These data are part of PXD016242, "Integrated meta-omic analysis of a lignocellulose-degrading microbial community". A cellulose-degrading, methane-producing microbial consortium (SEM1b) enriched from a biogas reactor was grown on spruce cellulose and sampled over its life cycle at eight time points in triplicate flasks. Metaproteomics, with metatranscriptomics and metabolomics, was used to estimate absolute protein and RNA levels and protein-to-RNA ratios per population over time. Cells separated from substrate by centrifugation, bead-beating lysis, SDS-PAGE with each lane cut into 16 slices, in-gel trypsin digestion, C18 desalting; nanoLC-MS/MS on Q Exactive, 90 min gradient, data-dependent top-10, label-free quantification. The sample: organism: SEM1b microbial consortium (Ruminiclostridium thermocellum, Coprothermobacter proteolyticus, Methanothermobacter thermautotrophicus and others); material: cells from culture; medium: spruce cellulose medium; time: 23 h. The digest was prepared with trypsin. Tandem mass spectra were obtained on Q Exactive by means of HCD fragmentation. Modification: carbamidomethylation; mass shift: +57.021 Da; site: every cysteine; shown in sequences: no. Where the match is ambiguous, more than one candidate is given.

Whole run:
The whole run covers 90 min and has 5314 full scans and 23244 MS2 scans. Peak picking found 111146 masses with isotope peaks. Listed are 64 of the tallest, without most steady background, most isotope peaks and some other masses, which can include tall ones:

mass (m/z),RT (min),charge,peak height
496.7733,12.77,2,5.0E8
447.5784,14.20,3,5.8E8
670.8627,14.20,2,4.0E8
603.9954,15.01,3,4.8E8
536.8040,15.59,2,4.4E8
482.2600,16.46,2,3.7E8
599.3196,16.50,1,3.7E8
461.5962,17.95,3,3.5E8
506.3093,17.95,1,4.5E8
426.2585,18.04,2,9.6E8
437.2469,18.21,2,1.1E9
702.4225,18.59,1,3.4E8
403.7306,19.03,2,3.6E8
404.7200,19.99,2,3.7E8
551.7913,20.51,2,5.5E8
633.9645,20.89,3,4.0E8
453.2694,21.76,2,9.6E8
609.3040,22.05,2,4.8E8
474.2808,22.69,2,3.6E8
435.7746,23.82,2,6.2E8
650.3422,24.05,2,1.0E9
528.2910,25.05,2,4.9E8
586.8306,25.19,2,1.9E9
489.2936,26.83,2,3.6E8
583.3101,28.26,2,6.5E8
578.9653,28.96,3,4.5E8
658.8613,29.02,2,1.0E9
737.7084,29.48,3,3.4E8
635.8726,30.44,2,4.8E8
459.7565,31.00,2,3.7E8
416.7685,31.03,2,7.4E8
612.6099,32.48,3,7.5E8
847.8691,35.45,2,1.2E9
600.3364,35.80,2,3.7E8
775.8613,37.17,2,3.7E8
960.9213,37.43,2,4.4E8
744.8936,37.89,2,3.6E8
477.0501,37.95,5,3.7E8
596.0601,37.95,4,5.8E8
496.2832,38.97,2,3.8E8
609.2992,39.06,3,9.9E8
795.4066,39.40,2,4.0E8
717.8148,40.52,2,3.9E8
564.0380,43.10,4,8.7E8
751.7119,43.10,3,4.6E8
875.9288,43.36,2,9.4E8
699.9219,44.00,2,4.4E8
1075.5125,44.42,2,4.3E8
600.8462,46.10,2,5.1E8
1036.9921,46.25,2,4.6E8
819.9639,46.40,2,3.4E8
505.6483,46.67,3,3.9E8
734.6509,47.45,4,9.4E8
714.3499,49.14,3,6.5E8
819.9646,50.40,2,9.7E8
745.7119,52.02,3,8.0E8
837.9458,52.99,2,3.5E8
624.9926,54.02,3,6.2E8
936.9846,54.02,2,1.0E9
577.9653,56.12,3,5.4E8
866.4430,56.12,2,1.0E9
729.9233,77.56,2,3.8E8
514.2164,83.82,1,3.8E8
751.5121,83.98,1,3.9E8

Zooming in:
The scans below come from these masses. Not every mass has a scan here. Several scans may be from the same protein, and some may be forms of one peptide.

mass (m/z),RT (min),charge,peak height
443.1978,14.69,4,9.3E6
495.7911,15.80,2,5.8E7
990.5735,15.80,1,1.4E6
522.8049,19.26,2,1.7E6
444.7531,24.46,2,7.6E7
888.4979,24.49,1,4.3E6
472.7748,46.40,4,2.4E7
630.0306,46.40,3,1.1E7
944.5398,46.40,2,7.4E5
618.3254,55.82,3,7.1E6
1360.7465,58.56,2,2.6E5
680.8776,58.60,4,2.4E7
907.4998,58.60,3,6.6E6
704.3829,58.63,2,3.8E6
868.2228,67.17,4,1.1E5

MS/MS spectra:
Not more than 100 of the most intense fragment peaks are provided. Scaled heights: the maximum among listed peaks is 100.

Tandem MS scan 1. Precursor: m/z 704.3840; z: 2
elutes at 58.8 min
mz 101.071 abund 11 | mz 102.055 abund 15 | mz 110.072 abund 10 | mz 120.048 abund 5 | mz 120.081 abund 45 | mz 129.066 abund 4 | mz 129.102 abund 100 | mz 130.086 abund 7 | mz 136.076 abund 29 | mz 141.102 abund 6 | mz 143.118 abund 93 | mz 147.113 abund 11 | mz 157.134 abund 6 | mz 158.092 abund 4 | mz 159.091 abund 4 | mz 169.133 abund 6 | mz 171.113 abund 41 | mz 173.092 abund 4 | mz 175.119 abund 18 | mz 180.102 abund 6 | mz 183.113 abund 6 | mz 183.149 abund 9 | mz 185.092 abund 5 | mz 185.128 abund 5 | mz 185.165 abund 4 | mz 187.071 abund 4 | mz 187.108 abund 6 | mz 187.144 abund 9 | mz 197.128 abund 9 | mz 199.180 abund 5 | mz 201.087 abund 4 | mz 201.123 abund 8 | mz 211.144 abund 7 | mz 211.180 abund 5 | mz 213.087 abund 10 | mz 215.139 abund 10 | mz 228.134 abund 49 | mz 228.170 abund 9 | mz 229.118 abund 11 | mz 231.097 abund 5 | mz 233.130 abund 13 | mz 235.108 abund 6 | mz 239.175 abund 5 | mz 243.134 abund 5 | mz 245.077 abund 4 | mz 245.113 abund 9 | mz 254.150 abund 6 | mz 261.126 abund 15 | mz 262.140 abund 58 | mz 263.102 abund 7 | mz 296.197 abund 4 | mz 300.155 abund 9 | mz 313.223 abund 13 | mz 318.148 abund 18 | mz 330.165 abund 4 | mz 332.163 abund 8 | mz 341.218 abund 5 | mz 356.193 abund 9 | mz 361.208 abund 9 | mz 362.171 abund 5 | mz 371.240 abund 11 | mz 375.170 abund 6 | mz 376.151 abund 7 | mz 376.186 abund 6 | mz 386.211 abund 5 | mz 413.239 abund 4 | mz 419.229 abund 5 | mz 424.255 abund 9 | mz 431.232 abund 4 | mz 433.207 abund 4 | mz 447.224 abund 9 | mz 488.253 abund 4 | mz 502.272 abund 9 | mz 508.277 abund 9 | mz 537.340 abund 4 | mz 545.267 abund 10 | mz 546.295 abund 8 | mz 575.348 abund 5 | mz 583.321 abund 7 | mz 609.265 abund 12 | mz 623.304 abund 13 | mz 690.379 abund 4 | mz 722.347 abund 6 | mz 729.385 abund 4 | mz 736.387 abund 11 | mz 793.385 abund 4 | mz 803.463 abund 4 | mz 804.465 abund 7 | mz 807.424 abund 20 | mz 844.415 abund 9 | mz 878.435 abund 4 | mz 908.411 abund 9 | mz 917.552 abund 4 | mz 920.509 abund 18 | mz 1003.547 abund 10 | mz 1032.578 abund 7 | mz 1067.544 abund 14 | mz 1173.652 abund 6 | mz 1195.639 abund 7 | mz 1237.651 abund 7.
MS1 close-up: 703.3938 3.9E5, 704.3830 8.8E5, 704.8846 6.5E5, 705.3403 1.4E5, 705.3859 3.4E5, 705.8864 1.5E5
Labelled peaks: 143.118 a2; 262.140 y2; 228.134 b3; 120.081 imm(F); 171.113 b2; 807.424 y7; 920.509 y8; 318.148 int GLM(ox); 1067.544 y9; 623.304 y5; 313.223 a4; 736.387 y6; 1003.547 y9-CH4SO; 447.224 int AIDF; 300.155 int AID; 508.277 y4; 424.255 b5-CH4SO; 245.113 y2-NH3; 361.208 y3; 332.163 int M(ox)LA; 583.321 b6-H2O; 1237.651 y11; 1173.652 y11-CH4SO; 376.186 int IDF; 362.171 int DFV; 341.218 b4; 431.232 int IGLM(ox); 488.253 b5; 413.239 int LAID; 537.340 b6-CH4SO
ID: GIGLM(ox)LAIDFVKD
Probability correct: 99%
Source protein: 4-aminobutyrate aminotransferase (COPRO5265_1072, B5Y9D6, Coprothermobacter proteolyticus)

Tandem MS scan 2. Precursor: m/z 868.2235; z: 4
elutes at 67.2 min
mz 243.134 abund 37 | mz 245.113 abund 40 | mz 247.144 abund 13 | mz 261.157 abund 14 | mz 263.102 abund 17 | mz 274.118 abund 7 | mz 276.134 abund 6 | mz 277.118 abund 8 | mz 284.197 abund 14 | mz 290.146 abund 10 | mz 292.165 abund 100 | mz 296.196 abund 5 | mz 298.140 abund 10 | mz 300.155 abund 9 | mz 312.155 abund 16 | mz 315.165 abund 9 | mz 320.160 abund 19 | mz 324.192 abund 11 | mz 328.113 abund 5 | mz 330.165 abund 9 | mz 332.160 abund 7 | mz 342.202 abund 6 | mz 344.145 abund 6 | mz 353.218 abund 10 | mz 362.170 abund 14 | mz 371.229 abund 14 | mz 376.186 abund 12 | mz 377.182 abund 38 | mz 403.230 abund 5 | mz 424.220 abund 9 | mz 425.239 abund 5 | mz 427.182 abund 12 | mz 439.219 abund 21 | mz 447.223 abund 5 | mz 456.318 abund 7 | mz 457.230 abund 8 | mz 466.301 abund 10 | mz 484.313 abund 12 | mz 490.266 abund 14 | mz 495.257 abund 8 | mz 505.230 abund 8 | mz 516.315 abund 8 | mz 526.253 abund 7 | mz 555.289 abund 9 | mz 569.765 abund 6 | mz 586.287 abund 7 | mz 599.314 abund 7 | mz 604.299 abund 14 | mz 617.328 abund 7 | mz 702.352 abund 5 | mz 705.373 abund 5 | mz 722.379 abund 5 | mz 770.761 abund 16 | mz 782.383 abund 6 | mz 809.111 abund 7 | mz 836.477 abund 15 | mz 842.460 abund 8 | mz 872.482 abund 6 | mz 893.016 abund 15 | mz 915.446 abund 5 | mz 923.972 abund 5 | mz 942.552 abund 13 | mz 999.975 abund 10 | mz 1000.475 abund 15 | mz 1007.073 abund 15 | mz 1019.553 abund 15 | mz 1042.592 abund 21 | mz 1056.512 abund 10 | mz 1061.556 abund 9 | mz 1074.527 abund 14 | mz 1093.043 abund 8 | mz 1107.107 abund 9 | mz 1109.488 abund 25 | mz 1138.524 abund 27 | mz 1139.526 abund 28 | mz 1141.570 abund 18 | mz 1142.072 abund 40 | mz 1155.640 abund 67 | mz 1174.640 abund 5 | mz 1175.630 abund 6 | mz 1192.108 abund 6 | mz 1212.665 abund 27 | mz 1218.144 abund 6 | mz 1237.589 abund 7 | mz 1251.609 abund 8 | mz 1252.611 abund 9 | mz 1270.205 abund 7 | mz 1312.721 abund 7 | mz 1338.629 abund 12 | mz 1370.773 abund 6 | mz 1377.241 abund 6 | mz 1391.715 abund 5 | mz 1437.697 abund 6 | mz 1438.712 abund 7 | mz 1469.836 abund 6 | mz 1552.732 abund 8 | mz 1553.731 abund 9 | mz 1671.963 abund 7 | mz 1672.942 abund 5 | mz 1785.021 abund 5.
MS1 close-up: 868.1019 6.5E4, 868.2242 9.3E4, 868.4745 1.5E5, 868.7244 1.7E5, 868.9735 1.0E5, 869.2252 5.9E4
Labelled peaks: 1155.640 y21++; 243.134 b2; 1212.665 y22++; 1042.592 y19++; 439.219 b4-H2O; 312.155 int IES-H2O; 770.761 y21+++; 836.477 y15++; 893.016 y16++; 1007.073 y18++; 362.170 int VDF; 604.299 b5; 942.552 y17++; 427.182 int PEAE; 376.186 int DFI; 324.192 y9+++; 298.140 int PEA; 315.165 y3-H2O; 300.155 int AEV; 330.165 int IES; 1107.107 y20++; 457.230 b4; 842.460 y8; 505.230 int DFIE; 526.253 int PEAEV; 1312.721 y24++; 586.287 b5-H2O; 1370.773 y12; 342.202 b3; 1377.241 y25++; 1469.836 y13; 1785.021 y16; 915.446 b8-H2O
ID: EIVDFIESINPEAEVITTVFRPKPLGEIEGK
Probability correct: 99%
Source protein: Cyclic 2,3-diphosphoglycerate synthetase (cpgS, O26325, Methanothermobacter thermautotrophicus)

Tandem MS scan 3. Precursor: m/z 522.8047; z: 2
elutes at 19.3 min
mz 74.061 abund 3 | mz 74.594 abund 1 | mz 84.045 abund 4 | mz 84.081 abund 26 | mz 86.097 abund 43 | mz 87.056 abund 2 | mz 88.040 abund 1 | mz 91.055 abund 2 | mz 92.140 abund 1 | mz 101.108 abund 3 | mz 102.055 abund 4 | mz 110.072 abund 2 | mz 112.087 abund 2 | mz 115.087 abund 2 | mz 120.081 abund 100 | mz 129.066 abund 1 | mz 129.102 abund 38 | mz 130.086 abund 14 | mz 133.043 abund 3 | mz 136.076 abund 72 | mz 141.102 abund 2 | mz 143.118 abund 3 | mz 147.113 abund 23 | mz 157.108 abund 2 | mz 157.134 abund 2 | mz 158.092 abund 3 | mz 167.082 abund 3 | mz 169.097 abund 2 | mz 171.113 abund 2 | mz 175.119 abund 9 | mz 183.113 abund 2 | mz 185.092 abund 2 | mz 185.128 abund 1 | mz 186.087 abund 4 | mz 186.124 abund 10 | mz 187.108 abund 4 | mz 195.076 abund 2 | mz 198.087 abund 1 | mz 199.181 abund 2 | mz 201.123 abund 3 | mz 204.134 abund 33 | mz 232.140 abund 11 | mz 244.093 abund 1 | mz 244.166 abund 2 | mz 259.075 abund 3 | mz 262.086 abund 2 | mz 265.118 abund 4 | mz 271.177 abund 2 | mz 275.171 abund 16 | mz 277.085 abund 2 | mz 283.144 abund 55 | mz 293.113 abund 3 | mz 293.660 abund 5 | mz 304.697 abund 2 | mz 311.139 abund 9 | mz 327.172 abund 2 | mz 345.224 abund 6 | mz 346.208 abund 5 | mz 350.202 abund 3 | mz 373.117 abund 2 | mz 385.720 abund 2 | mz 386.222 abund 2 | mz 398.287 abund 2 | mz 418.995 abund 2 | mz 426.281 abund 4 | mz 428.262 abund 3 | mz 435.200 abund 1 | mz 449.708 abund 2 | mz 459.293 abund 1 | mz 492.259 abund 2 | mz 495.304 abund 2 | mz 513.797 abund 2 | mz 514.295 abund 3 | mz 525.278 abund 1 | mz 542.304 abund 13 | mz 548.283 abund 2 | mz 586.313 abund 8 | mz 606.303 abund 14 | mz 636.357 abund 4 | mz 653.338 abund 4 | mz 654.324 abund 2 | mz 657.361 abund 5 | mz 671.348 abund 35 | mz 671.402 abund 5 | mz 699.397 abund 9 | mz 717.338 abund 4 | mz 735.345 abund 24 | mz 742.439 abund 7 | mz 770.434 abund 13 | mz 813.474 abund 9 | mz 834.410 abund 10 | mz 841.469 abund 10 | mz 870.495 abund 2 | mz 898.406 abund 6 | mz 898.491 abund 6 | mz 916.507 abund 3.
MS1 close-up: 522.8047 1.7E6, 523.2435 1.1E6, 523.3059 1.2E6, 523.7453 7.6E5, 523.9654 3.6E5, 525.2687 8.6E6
Labelled peaks: 86.097 imm(L/I); 129.102 y1-H2O; 204.134 y2; 84.081 imm(K-NH3); 147.113 y1; 275.171 y3; 130.086 y1-NH3; 770.434 b7; 841.469 b8; 186.124 y2-H2O; 699.397 b6; 813.474 a8; 586.313 b5; 742.439 a7; 898.491 b9; 293.660 b5++; 671.402 a6; 346.208 y4; 426.281 b4; 187.108 y2-NH3; 101.108 imm(K); 133.043 imm(C(cam)); 350.202 b6++; 514.295 prec-H2O++ 13C; 513.797 prec-H2O++; 870.495 a9; 112.087 imm(R-NH3); 385.720 b7++; 398.287 a4; 459.293 y5
ID: RGLVCLAAGK
Probability correct: 99%
Source protein: 4-aminobutyrate aminotransferase (COPRO5265_1072, B5Y9D6, Coprothermobacter proteolyticus)
Likely co-fragmented peptide: FYENM(ox)IGR, charge 2, m/z 523.24; its peaks: 175.119 y1; 232.140 y2; 311.139 b2; 345.224 y3; 492.259 y4; 606.303 y5; 735.345 y6; 898.406 y7

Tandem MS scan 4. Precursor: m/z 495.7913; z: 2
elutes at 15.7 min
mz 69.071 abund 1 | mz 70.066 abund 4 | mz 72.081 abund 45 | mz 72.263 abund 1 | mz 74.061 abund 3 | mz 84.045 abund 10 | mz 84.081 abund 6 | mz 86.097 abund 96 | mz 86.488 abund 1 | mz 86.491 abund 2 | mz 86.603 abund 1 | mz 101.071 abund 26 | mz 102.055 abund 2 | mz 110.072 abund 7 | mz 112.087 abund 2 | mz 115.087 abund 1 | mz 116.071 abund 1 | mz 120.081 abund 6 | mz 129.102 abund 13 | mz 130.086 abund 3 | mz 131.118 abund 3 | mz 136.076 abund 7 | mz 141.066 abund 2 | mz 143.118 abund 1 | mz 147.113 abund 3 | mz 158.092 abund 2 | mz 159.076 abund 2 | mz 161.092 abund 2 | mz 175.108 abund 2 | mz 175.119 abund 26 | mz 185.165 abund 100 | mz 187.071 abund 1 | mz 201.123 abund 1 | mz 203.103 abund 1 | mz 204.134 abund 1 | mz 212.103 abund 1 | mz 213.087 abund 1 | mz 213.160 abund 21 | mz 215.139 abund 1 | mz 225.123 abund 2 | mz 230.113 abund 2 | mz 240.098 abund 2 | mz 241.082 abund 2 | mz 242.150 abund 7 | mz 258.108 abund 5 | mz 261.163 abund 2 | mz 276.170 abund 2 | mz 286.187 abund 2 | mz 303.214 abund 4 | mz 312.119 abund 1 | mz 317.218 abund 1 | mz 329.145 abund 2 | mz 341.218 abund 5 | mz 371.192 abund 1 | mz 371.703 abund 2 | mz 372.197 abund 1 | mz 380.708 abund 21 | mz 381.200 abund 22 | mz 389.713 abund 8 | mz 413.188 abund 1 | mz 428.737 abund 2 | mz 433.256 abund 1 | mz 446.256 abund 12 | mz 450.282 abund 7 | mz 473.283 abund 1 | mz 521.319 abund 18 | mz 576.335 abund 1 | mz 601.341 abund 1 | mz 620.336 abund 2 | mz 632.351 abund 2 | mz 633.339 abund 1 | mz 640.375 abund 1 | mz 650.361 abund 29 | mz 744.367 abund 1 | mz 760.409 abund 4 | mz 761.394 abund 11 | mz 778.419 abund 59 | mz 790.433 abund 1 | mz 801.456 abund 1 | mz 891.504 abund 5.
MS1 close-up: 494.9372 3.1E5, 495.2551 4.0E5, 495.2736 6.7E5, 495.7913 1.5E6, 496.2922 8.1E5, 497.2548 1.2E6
Labelled peaks: 185.165 a2; 86.097 imm(L/I); 778.419 y6; 72.081 imm(V); 650.361 y5; 101.071 imm(Q); 175.119 y1; 381.200 y6-NH3++; 213.160 b2; 380.708 y6-H2O++; 521.319 y4; 446.256 y7++; 761.394 y6-NH3; 84.045 imm(E-H2O); 389.713 y6++; 450.282 y3; 242.150 int IQ; 84.081 imm(K-NH3); 120.081 imm(F); 258.108 int QE; 891.504 y7; 341.218 b3; 760.409 y6-H2O; 303.214 y2; 329.145 int QEA; 230.113 int QE-CO; 286.187 y2-NH3; 240.098 int QE-H2O; 261.163 y4++; 112.087 imm(R-NH3); 632.351 y5-H2O; 158.092 y1-NH3; 276.170 int FK; 102.055 imm(E); 371.192 int IQE; 633.339 y5-NH3; 433.256 y3-NH3
ID: VIQEAFKR
Probability correct: 99%
Source protein: 4-aminobutyrate aminotransferase (COPRO5265_1072, B5Y9D6, Coprothermobacter proteolyticus)

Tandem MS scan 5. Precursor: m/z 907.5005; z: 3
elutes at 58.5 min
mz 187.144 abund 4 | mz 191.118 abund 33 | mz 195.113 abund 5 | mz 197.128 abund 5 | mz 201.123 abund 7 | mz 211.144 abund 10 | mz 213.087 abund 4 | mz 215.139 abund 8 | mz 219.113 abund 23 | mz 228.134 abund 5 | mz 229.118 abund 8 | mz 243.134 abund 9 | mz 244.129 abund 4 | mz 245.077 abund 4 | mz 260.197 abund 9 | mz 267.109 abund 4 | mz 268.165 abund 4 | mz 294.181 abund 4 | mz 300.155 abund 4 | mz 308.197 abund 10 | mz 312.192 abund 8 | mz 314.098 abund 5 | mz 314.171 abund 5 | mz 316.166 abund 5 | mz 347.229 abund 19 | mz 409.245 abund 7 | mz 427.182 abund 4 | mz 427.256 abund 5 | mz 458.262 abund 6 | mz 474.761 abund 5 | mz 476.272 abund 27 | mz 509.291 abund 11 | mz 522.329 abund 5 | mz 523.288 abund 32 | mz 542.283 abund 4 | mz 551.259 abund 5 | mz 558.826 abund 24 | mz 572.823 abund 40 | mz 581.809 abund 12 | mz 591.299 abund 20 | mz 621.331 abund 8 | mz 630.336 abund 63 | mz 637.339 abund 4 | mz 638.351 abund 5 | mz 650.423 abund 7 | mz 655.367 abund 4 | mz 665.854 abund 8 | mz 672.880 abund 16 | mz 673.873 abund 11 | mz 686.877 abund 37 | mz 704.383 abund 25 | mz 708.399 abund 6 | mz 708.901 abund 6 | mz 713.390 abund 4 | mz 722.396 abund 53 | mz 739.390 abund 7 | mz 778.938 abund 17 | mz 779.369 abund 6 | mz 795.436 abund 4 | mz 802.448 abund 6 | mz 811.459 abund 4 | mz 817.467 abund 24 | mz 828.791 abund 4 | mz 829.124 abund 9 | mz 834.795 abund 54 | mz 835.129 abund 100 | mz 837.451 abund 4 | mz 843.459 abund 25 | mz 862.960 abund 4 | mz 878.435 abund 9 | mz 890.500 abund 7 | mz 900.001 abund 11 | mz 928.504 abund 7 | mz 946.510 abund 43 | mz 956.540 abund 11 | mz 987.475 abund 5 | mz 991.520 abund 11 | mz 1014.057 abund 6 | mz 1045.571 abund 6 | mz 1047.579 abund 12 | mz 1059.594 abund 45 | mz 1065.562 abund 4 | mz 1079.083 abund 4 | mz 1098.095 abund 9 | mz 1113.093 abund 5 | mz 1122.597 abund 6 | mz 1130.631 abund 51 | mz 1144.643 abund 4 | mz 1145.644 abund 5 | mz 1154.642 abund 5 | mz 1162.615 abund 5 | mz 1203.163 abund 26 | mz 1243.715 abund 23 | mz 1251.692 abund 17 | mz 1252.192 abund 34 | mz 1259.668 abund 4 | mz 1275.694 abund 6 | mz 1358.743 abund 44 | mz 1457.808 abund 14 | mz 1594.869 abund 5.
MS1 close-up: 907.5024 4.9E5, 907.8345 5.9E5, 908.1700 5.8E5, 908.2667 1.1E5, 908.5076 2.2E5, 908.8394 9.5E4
Labelled peaks: 835.129 y22+++ 13C; 834.795 y22+++; 1130.631 y10; 1059.594 y9; 1358.743 y12; 946.510 y8; 1252.192 y22++ 13C; 191.118 a2; 476.272 y4; 1203.163 y21++; 704.383 y6; 817.467 y7; 1243.715 y11; 219.113 b2; 591.299 y5; 347.229 y3; 1251.692 y22++; 1457.808 y13; 1047.579 y18++; 308.197 int PPL; 260.197 y2; 1098.095 y19++; 312.192 int PLT; 928.504 y8-H2O; 409.245 int PPLT; 739.390 b13++; 650.423 int PPLTLK; 802.448 y21+++; 458.262 y4-H2O; 1594.869 y14; 1154.642 y20++; 316.166 b3; 522.329 int PPLTL; 314.171 int AIE; 427.256 int IAIE; 294.181 int PLT-H2O; 300.155 int DIA
ID: FAPPLTLKEEHVDIAIEILDESIK
Probability correct: 99%
Source protein: 4-aminobutyrate aminotransferase (COPRO5265_1072, B5Y9D6, Coprothermobacter proteolyticus)

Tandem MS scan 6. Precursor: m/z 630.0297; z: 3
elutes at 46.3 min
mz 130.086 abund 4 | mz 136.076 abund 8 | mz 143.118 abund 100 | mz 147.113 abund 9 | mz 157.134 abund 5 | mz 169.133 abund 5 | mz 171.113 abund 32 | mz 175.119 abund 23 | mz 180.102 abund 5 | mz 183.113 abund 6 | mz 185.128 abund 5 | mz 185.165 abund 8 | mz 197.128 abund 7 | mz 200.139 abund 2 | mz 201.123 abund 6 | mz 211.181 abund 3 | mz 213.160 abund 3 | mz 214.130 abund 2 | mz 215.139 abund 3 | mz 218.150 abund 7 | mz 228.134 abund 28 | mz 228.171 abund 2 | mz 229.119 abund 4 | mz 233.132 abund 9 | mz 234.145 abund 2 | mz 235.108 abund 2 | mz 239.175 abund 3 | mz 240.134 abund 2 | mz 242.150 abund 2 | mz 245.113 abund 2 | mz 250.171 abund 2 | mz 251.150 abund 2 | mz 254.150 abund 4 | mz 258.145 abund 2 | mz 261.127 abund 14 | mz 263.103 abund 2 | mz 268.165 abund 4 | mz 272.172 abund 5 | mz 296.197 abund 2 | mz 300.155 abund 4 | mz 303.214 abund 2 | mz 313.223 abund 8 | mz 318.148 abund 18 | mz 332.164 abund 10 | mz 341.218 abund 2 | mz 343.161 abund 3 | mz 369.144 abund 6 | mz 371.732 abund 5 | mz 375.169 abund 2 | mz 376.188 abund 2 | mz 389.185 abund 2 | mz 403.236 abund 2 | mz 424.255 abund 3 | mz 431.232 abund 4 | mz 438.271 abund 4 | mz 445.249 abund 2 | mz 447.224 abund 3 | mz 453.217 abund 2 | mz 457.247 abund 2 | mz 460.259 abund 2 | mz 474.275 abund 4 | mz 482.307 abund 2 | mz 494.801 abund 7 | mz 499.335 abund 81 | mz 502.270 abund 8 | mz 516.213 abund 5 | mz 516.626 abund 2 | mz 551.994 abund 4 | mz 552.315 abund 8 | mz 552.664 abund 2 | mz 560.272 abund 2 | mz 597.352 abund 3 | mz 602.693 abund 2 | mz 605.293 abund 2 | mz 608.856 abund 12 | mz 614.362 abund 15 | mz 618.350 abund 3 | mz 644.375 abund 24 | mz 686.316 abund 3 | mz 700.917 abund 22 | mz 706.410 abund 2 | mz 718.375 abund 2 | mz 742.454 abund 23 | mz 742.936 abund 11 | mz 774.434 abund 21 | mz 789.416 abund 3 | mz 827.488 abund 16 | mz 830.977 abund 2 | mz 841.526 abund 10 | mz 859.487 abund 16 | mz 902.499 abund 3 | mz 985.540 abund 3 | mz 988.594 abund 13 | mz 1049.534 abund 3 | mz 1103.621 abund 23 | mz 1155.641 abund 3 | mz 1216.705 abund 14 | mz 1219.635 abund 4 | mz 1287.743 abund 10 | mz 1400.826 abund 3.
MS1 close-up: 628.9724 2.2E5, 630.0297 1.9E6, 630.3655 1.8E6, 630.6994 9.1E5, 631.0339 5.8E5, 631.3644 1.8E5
Compared with scan 1, the neutral mass is about 480.31 Da heavier. Shared peaks include scan 1's b2, b3 and b4. Moved by the same mass: scan 1's y2 to 742.454 (y6 here), y3 to 841.526 (y7 here), y4 to 988.594 (y8 here), y5 to 1103.621 (y9 here), y6 to 1216.705 (y10 here).
Labelled peaks: 143.118 a2; 499.335 y4; 171.113 b2; 228.134 b3; 644.375 y11++; 742.454 y6; 1103.621 y9; 175.119 y1; 700.917 y12++; 774.434 y13++; 318.148 int GLM(ox); 827.488 y15-CH4SO++; 859.487 y15++; 614.362 y5; 261.127 int LM(ox); 1216.705 y10; 988.594 y8; 608.856 y10++; 332.164 int M(ox)LA; 1287.743 y11; 841.526 y7; 233.132 int LM(ox)-CO; 552.315 y9++; 313.223 a4; 494.801 y8++; 197.128 int PV; 201.123 int ID-CO; 185.128 int LA; 169.133 int PV-CO; 157.134 int LA-CO; 371.732 y6++; 431.232 int IGLM(ox); 300.155 int AID; 229.119 int ID; 447.224 int AIDF; 424.255 b5-CH4SO; 1400.826 y12; 376.188 int IDF; 482.307 y4-NH3; 445.249 int LM(ox)LA; 263.103 int DF; 341.218 b4; 303.214 y2; 235.108 int DF-CO; 200.139 a3; 250.171 y4++; 830.977 y14++; 228.171 int VK
ID: GIGLM(ox)LAIDFVKDPVKR
Probability correct: 99%
Source protein: 4-aminobutyrate aminotransferase (COPRO5265_1072, B5Y9D6, Coprothermobacter proteolyticus)

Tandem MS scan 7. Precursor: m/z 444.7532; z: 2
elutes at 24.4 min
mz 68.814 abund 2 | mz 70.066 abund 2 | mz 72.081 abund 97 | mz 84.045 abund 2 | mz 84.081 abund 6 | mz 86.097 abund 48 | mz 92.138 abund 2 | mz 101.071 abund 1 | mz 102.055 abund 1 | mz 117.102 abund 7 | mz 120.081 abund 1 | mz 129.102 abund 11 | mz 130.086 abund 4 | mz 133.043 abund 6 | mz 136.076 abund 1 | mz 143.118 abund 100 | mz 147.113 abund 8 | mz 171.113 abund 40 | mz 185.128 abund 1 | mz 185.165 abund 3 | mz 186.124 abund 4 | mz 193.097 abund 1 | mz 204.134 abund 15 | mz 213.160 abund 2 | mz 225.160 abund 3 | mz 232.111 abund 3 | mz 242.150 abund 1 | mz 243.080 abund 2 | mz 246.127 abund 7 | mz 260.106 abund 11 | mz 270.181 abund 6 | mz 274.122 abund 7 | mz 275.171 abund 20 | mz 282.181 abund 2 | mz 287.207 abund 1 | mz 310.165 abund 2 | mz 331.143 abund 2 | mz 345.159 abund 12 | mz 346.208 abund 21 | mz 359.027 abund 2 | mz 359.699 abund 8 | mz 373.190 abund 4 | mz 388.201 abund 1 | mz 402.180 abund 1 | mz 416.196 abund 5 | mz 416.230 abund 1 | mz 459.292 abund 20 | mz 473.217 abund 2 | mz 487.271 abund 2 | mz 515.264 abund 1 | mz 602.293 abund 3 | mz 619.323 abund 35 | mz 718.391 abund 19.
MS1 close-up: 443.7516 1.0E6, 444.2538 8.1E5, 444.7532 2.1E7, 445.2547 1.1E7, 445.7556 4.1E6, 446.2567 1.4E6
Relative to scan 3, the neutral mass is about 156.10 Da lighter. Recurring here: scan 3's y1, y2, y3, y4 and y5. Moved by the same mass: scan 3's b4 to 270.181 (b3 here).
Labelled peaks: 143.118 a2; 72.081 imm(V); 86.097 imm(L/I); 171.113 b2; 619.323 y6; 346.208 y4; 459.292 y5; 275.171 y3; 718.391 y7; 204.134 y2; 345.159 int CLA; 260.106 int VC; 129.102 y1-H2O; 359.699 y7++; 147.113 y1; 274.122 int CL; 246.127 int CL-CO; 270.181 b3; 84.081 imm(K-NH3); 133.043 imm(C(cam)); 416.196 int CLAA; 186.124 y2-H2O; 130.086 y1-NH3; 373.190 int LVC; 185.165 int LV-CO; 232.111 int VC-CO; 602.293 y6-NH3; 310.165 y6++; 213.160 int LV; 185.128 int LA
ID: GLVCLAAGK
Probability correct: 99%
Source protein: 4-aminobutyrate aminotransferase (COPRO5265_1072, B5Y9D6, Coprothermobacter proteolyticus)

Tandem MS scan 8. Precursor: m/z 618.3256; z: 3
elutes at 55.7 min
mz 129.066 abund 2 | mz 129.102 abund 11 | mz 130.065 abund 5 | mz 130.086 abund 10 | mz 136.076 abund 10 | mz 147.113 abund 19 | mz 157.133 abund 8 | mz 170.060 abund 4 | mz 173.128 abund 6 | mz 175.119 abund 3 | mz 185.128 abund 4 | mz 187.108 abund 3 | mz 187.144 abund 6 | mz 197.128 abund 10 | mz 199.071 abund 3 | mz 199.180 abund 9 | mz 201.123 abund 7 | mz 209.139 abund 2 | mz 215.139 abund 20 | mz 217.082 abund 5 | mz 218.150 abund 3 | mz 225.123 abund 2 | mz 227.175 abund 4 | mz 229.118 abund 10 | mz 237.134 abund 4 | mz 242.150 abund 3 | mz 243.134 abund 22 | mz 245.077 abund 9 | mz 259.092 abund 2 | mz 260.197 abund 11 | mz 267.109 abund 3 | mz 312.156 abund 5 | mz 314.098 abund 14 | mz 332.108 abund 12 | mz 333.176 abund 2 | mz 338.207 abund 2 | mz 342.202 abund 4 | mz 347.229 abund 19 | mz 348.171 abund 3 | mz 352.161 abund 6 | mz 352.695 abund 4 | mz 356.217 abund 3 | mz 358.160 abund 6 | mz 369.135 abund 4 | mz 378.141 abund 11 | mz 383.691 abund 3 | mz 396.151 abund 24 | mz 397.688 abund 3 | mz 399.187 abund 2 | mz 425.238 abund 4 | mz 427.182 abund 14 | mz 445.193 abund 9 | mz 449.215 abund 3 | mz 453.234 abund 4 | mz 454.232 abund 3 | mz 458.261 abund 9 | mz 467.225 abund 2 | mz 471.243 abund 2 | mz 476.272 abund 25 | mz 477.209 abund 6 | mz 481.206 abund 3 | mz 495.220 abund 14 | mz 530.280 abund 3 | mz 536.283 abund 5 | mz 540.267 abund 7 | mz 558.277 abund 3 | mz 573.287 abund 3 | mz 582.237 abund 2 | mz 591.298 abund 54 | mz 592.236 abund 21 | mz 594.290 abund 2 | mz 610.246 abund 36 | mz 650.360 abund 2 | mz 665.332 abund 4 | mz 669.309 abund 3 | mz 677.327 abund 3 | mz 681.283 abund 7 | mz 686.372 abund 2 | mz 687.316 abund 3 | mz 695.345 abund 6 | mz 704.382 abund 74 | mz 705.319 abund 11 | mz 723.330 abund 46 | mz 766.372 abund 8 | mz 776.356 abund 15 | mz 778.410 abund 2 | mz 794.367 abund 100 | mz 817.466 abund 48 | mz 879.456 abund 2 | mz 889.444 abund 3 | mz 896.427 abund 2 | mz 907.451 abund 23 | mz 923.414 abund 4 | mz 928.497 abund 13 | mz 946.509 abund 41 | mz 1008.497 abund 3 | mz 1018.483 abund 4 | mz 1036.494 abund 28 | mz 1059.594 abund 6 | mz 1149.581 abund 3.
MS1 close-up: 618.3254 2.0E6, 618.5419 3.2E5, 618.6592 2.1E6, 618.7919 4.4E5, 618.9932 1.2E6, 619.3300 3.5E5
Compared with scan 5, this peptide measures about 867.52 Da lighter. Recurring here: that scan's y2, y3, y4, y5, y6, y7, y8 and y9.
Labelled peaks: 794.367 b7; 704.382 y6; 591.298 y5; 817.466 y7; 723.330 b6; 946.509 y8; 610.246 b5; 1036.494 b9; 476.272 y4; 396.151 b3; 907.451 b8; 243.134 int IE; 592.236 b5-H2O; 215.139 int IE-CO; 147.113 y1; 347.229 y3; 776.356 b7-H2O; 495.220 b4; 314.098 int DES-H2O; 928.497 y8-H2O; 332.108 int DES; 378.141 b3-H2O; 260.197 y2; 129.102 y1-H2O; 705.319 b6-H2O; 229.118 int DI; 130.086 y1-NH3; 245.077 int DE; 445.193 int LDES; 199.180 int IL-CO; 458.261 y4-H2O; 157.133 int IA-CO; 766.372 a7; 201.123 int SI; 352.161 int HVD; 1059.594 y9; 358.160 int LDE; 477.209 b4-H2O; 173.128 int SI-CO; 217.082 int ES; 185.128 int IA; 342.202 int ILD; 1018.483 b9-H2O; 352.695 y6++; 237.134 int HV; 227.175 int IL; 356.217 int IEI; 454.232 b8++; 1149.581 b10; 889.444 b8-H2O; 267.109 int EH; 573.287 y5-H2O; 397.688 b7++; 199.071 int ES-H2O; 1008.497 a9; 481.206 int EHVD; 471.243 int EILD; 225.123 int IE-H2O; 467.225 a4; 879.456 a8; 686.372 y6-H2O; 209.139 int HV-CO; 338.207 int IEI-H2O; 259.092 b2
ID: EEHVDIAIEILDESIK
Probability correct: 99%
Source protein: 4-aminobutyrate aminotransferase (COPRO5265_1072, B5Y9D6, Coprothermobacter proteolyticus)

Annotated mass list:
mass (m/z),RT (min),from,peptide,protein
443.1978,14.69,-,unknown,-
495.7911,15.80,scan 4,VIQEAFKR,4-aminobutyrate aminotransferase (B5Y9D6)
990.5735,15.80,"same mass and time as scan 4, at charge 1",VIQEAFKR,4-aminobutyrate aminotransferase (B5Y9D6)
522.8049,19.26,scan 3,RGLVCLAAGK,4-aminobutyrate aminotransferase (B5Y9D6)
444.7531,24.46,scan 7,GLVCLAAGK,4-aminobutyrate aminotransferase (B5Y9D6)
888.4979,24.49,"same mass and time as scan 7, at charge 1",GLVCLAAGK,4-aminobutyrate aminotransferase (B5Y9D6)
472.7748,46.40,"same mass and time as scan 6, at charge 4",GIGLM(ox)LAIDFVKDPVKR,4-aminobutyrate aminotransferase (B5Y9D6)
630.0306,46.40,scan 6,GIGLM(ox)LAIDFVKDPVKR,4-aminobutyrate aminotransferase (B5Y9D6)
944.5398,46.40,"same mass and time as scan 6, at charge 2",GIGLM(ox)LAIDFVKDPVKR,4-aminobutyrate aminotransferase (B5Y9D6)
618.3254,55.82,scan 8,EEHVDIAIEILDESIK,4-aminobutyrate aminotransferase (B5Y9D6)
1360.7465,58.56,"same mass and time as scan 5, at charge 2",FAPPLTLKEEHVDIAIEILDESIK,4-aminobutyrate aminotransferase (B5Y9D6)
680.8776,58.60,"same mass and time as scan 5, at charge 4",FAPPLTLKEEHVDIAIEILDESIK,4-aminobutyrate aminotransferase (B5Y9D6)
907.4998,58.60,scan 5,FAPPLTLKEEHVDIAIEILDESIK,4-aminobutyrate aminotransferase (B5Y9D6)
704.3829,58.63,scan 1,GIGLM(ox)LAIDFVKD,4-aminobutyrate aminotransferase (B5Y9D6)
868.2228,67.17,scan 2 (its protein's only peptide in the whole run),EIVDFIESINPEAEVITTVFRPKPLGEIEGK,cpgS (rests on one peptide)

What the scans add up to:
- Scans 1, 3, 4, 5, 6, 7 and 8: 7 peptides of 4-aminobutyrate aminotransferase (COPRO5265_1072, B5Y9D6, Coprothermobacter proteolyticus). These scans cover residues 366-382, 392-408 and 413-436 of its 440 residues.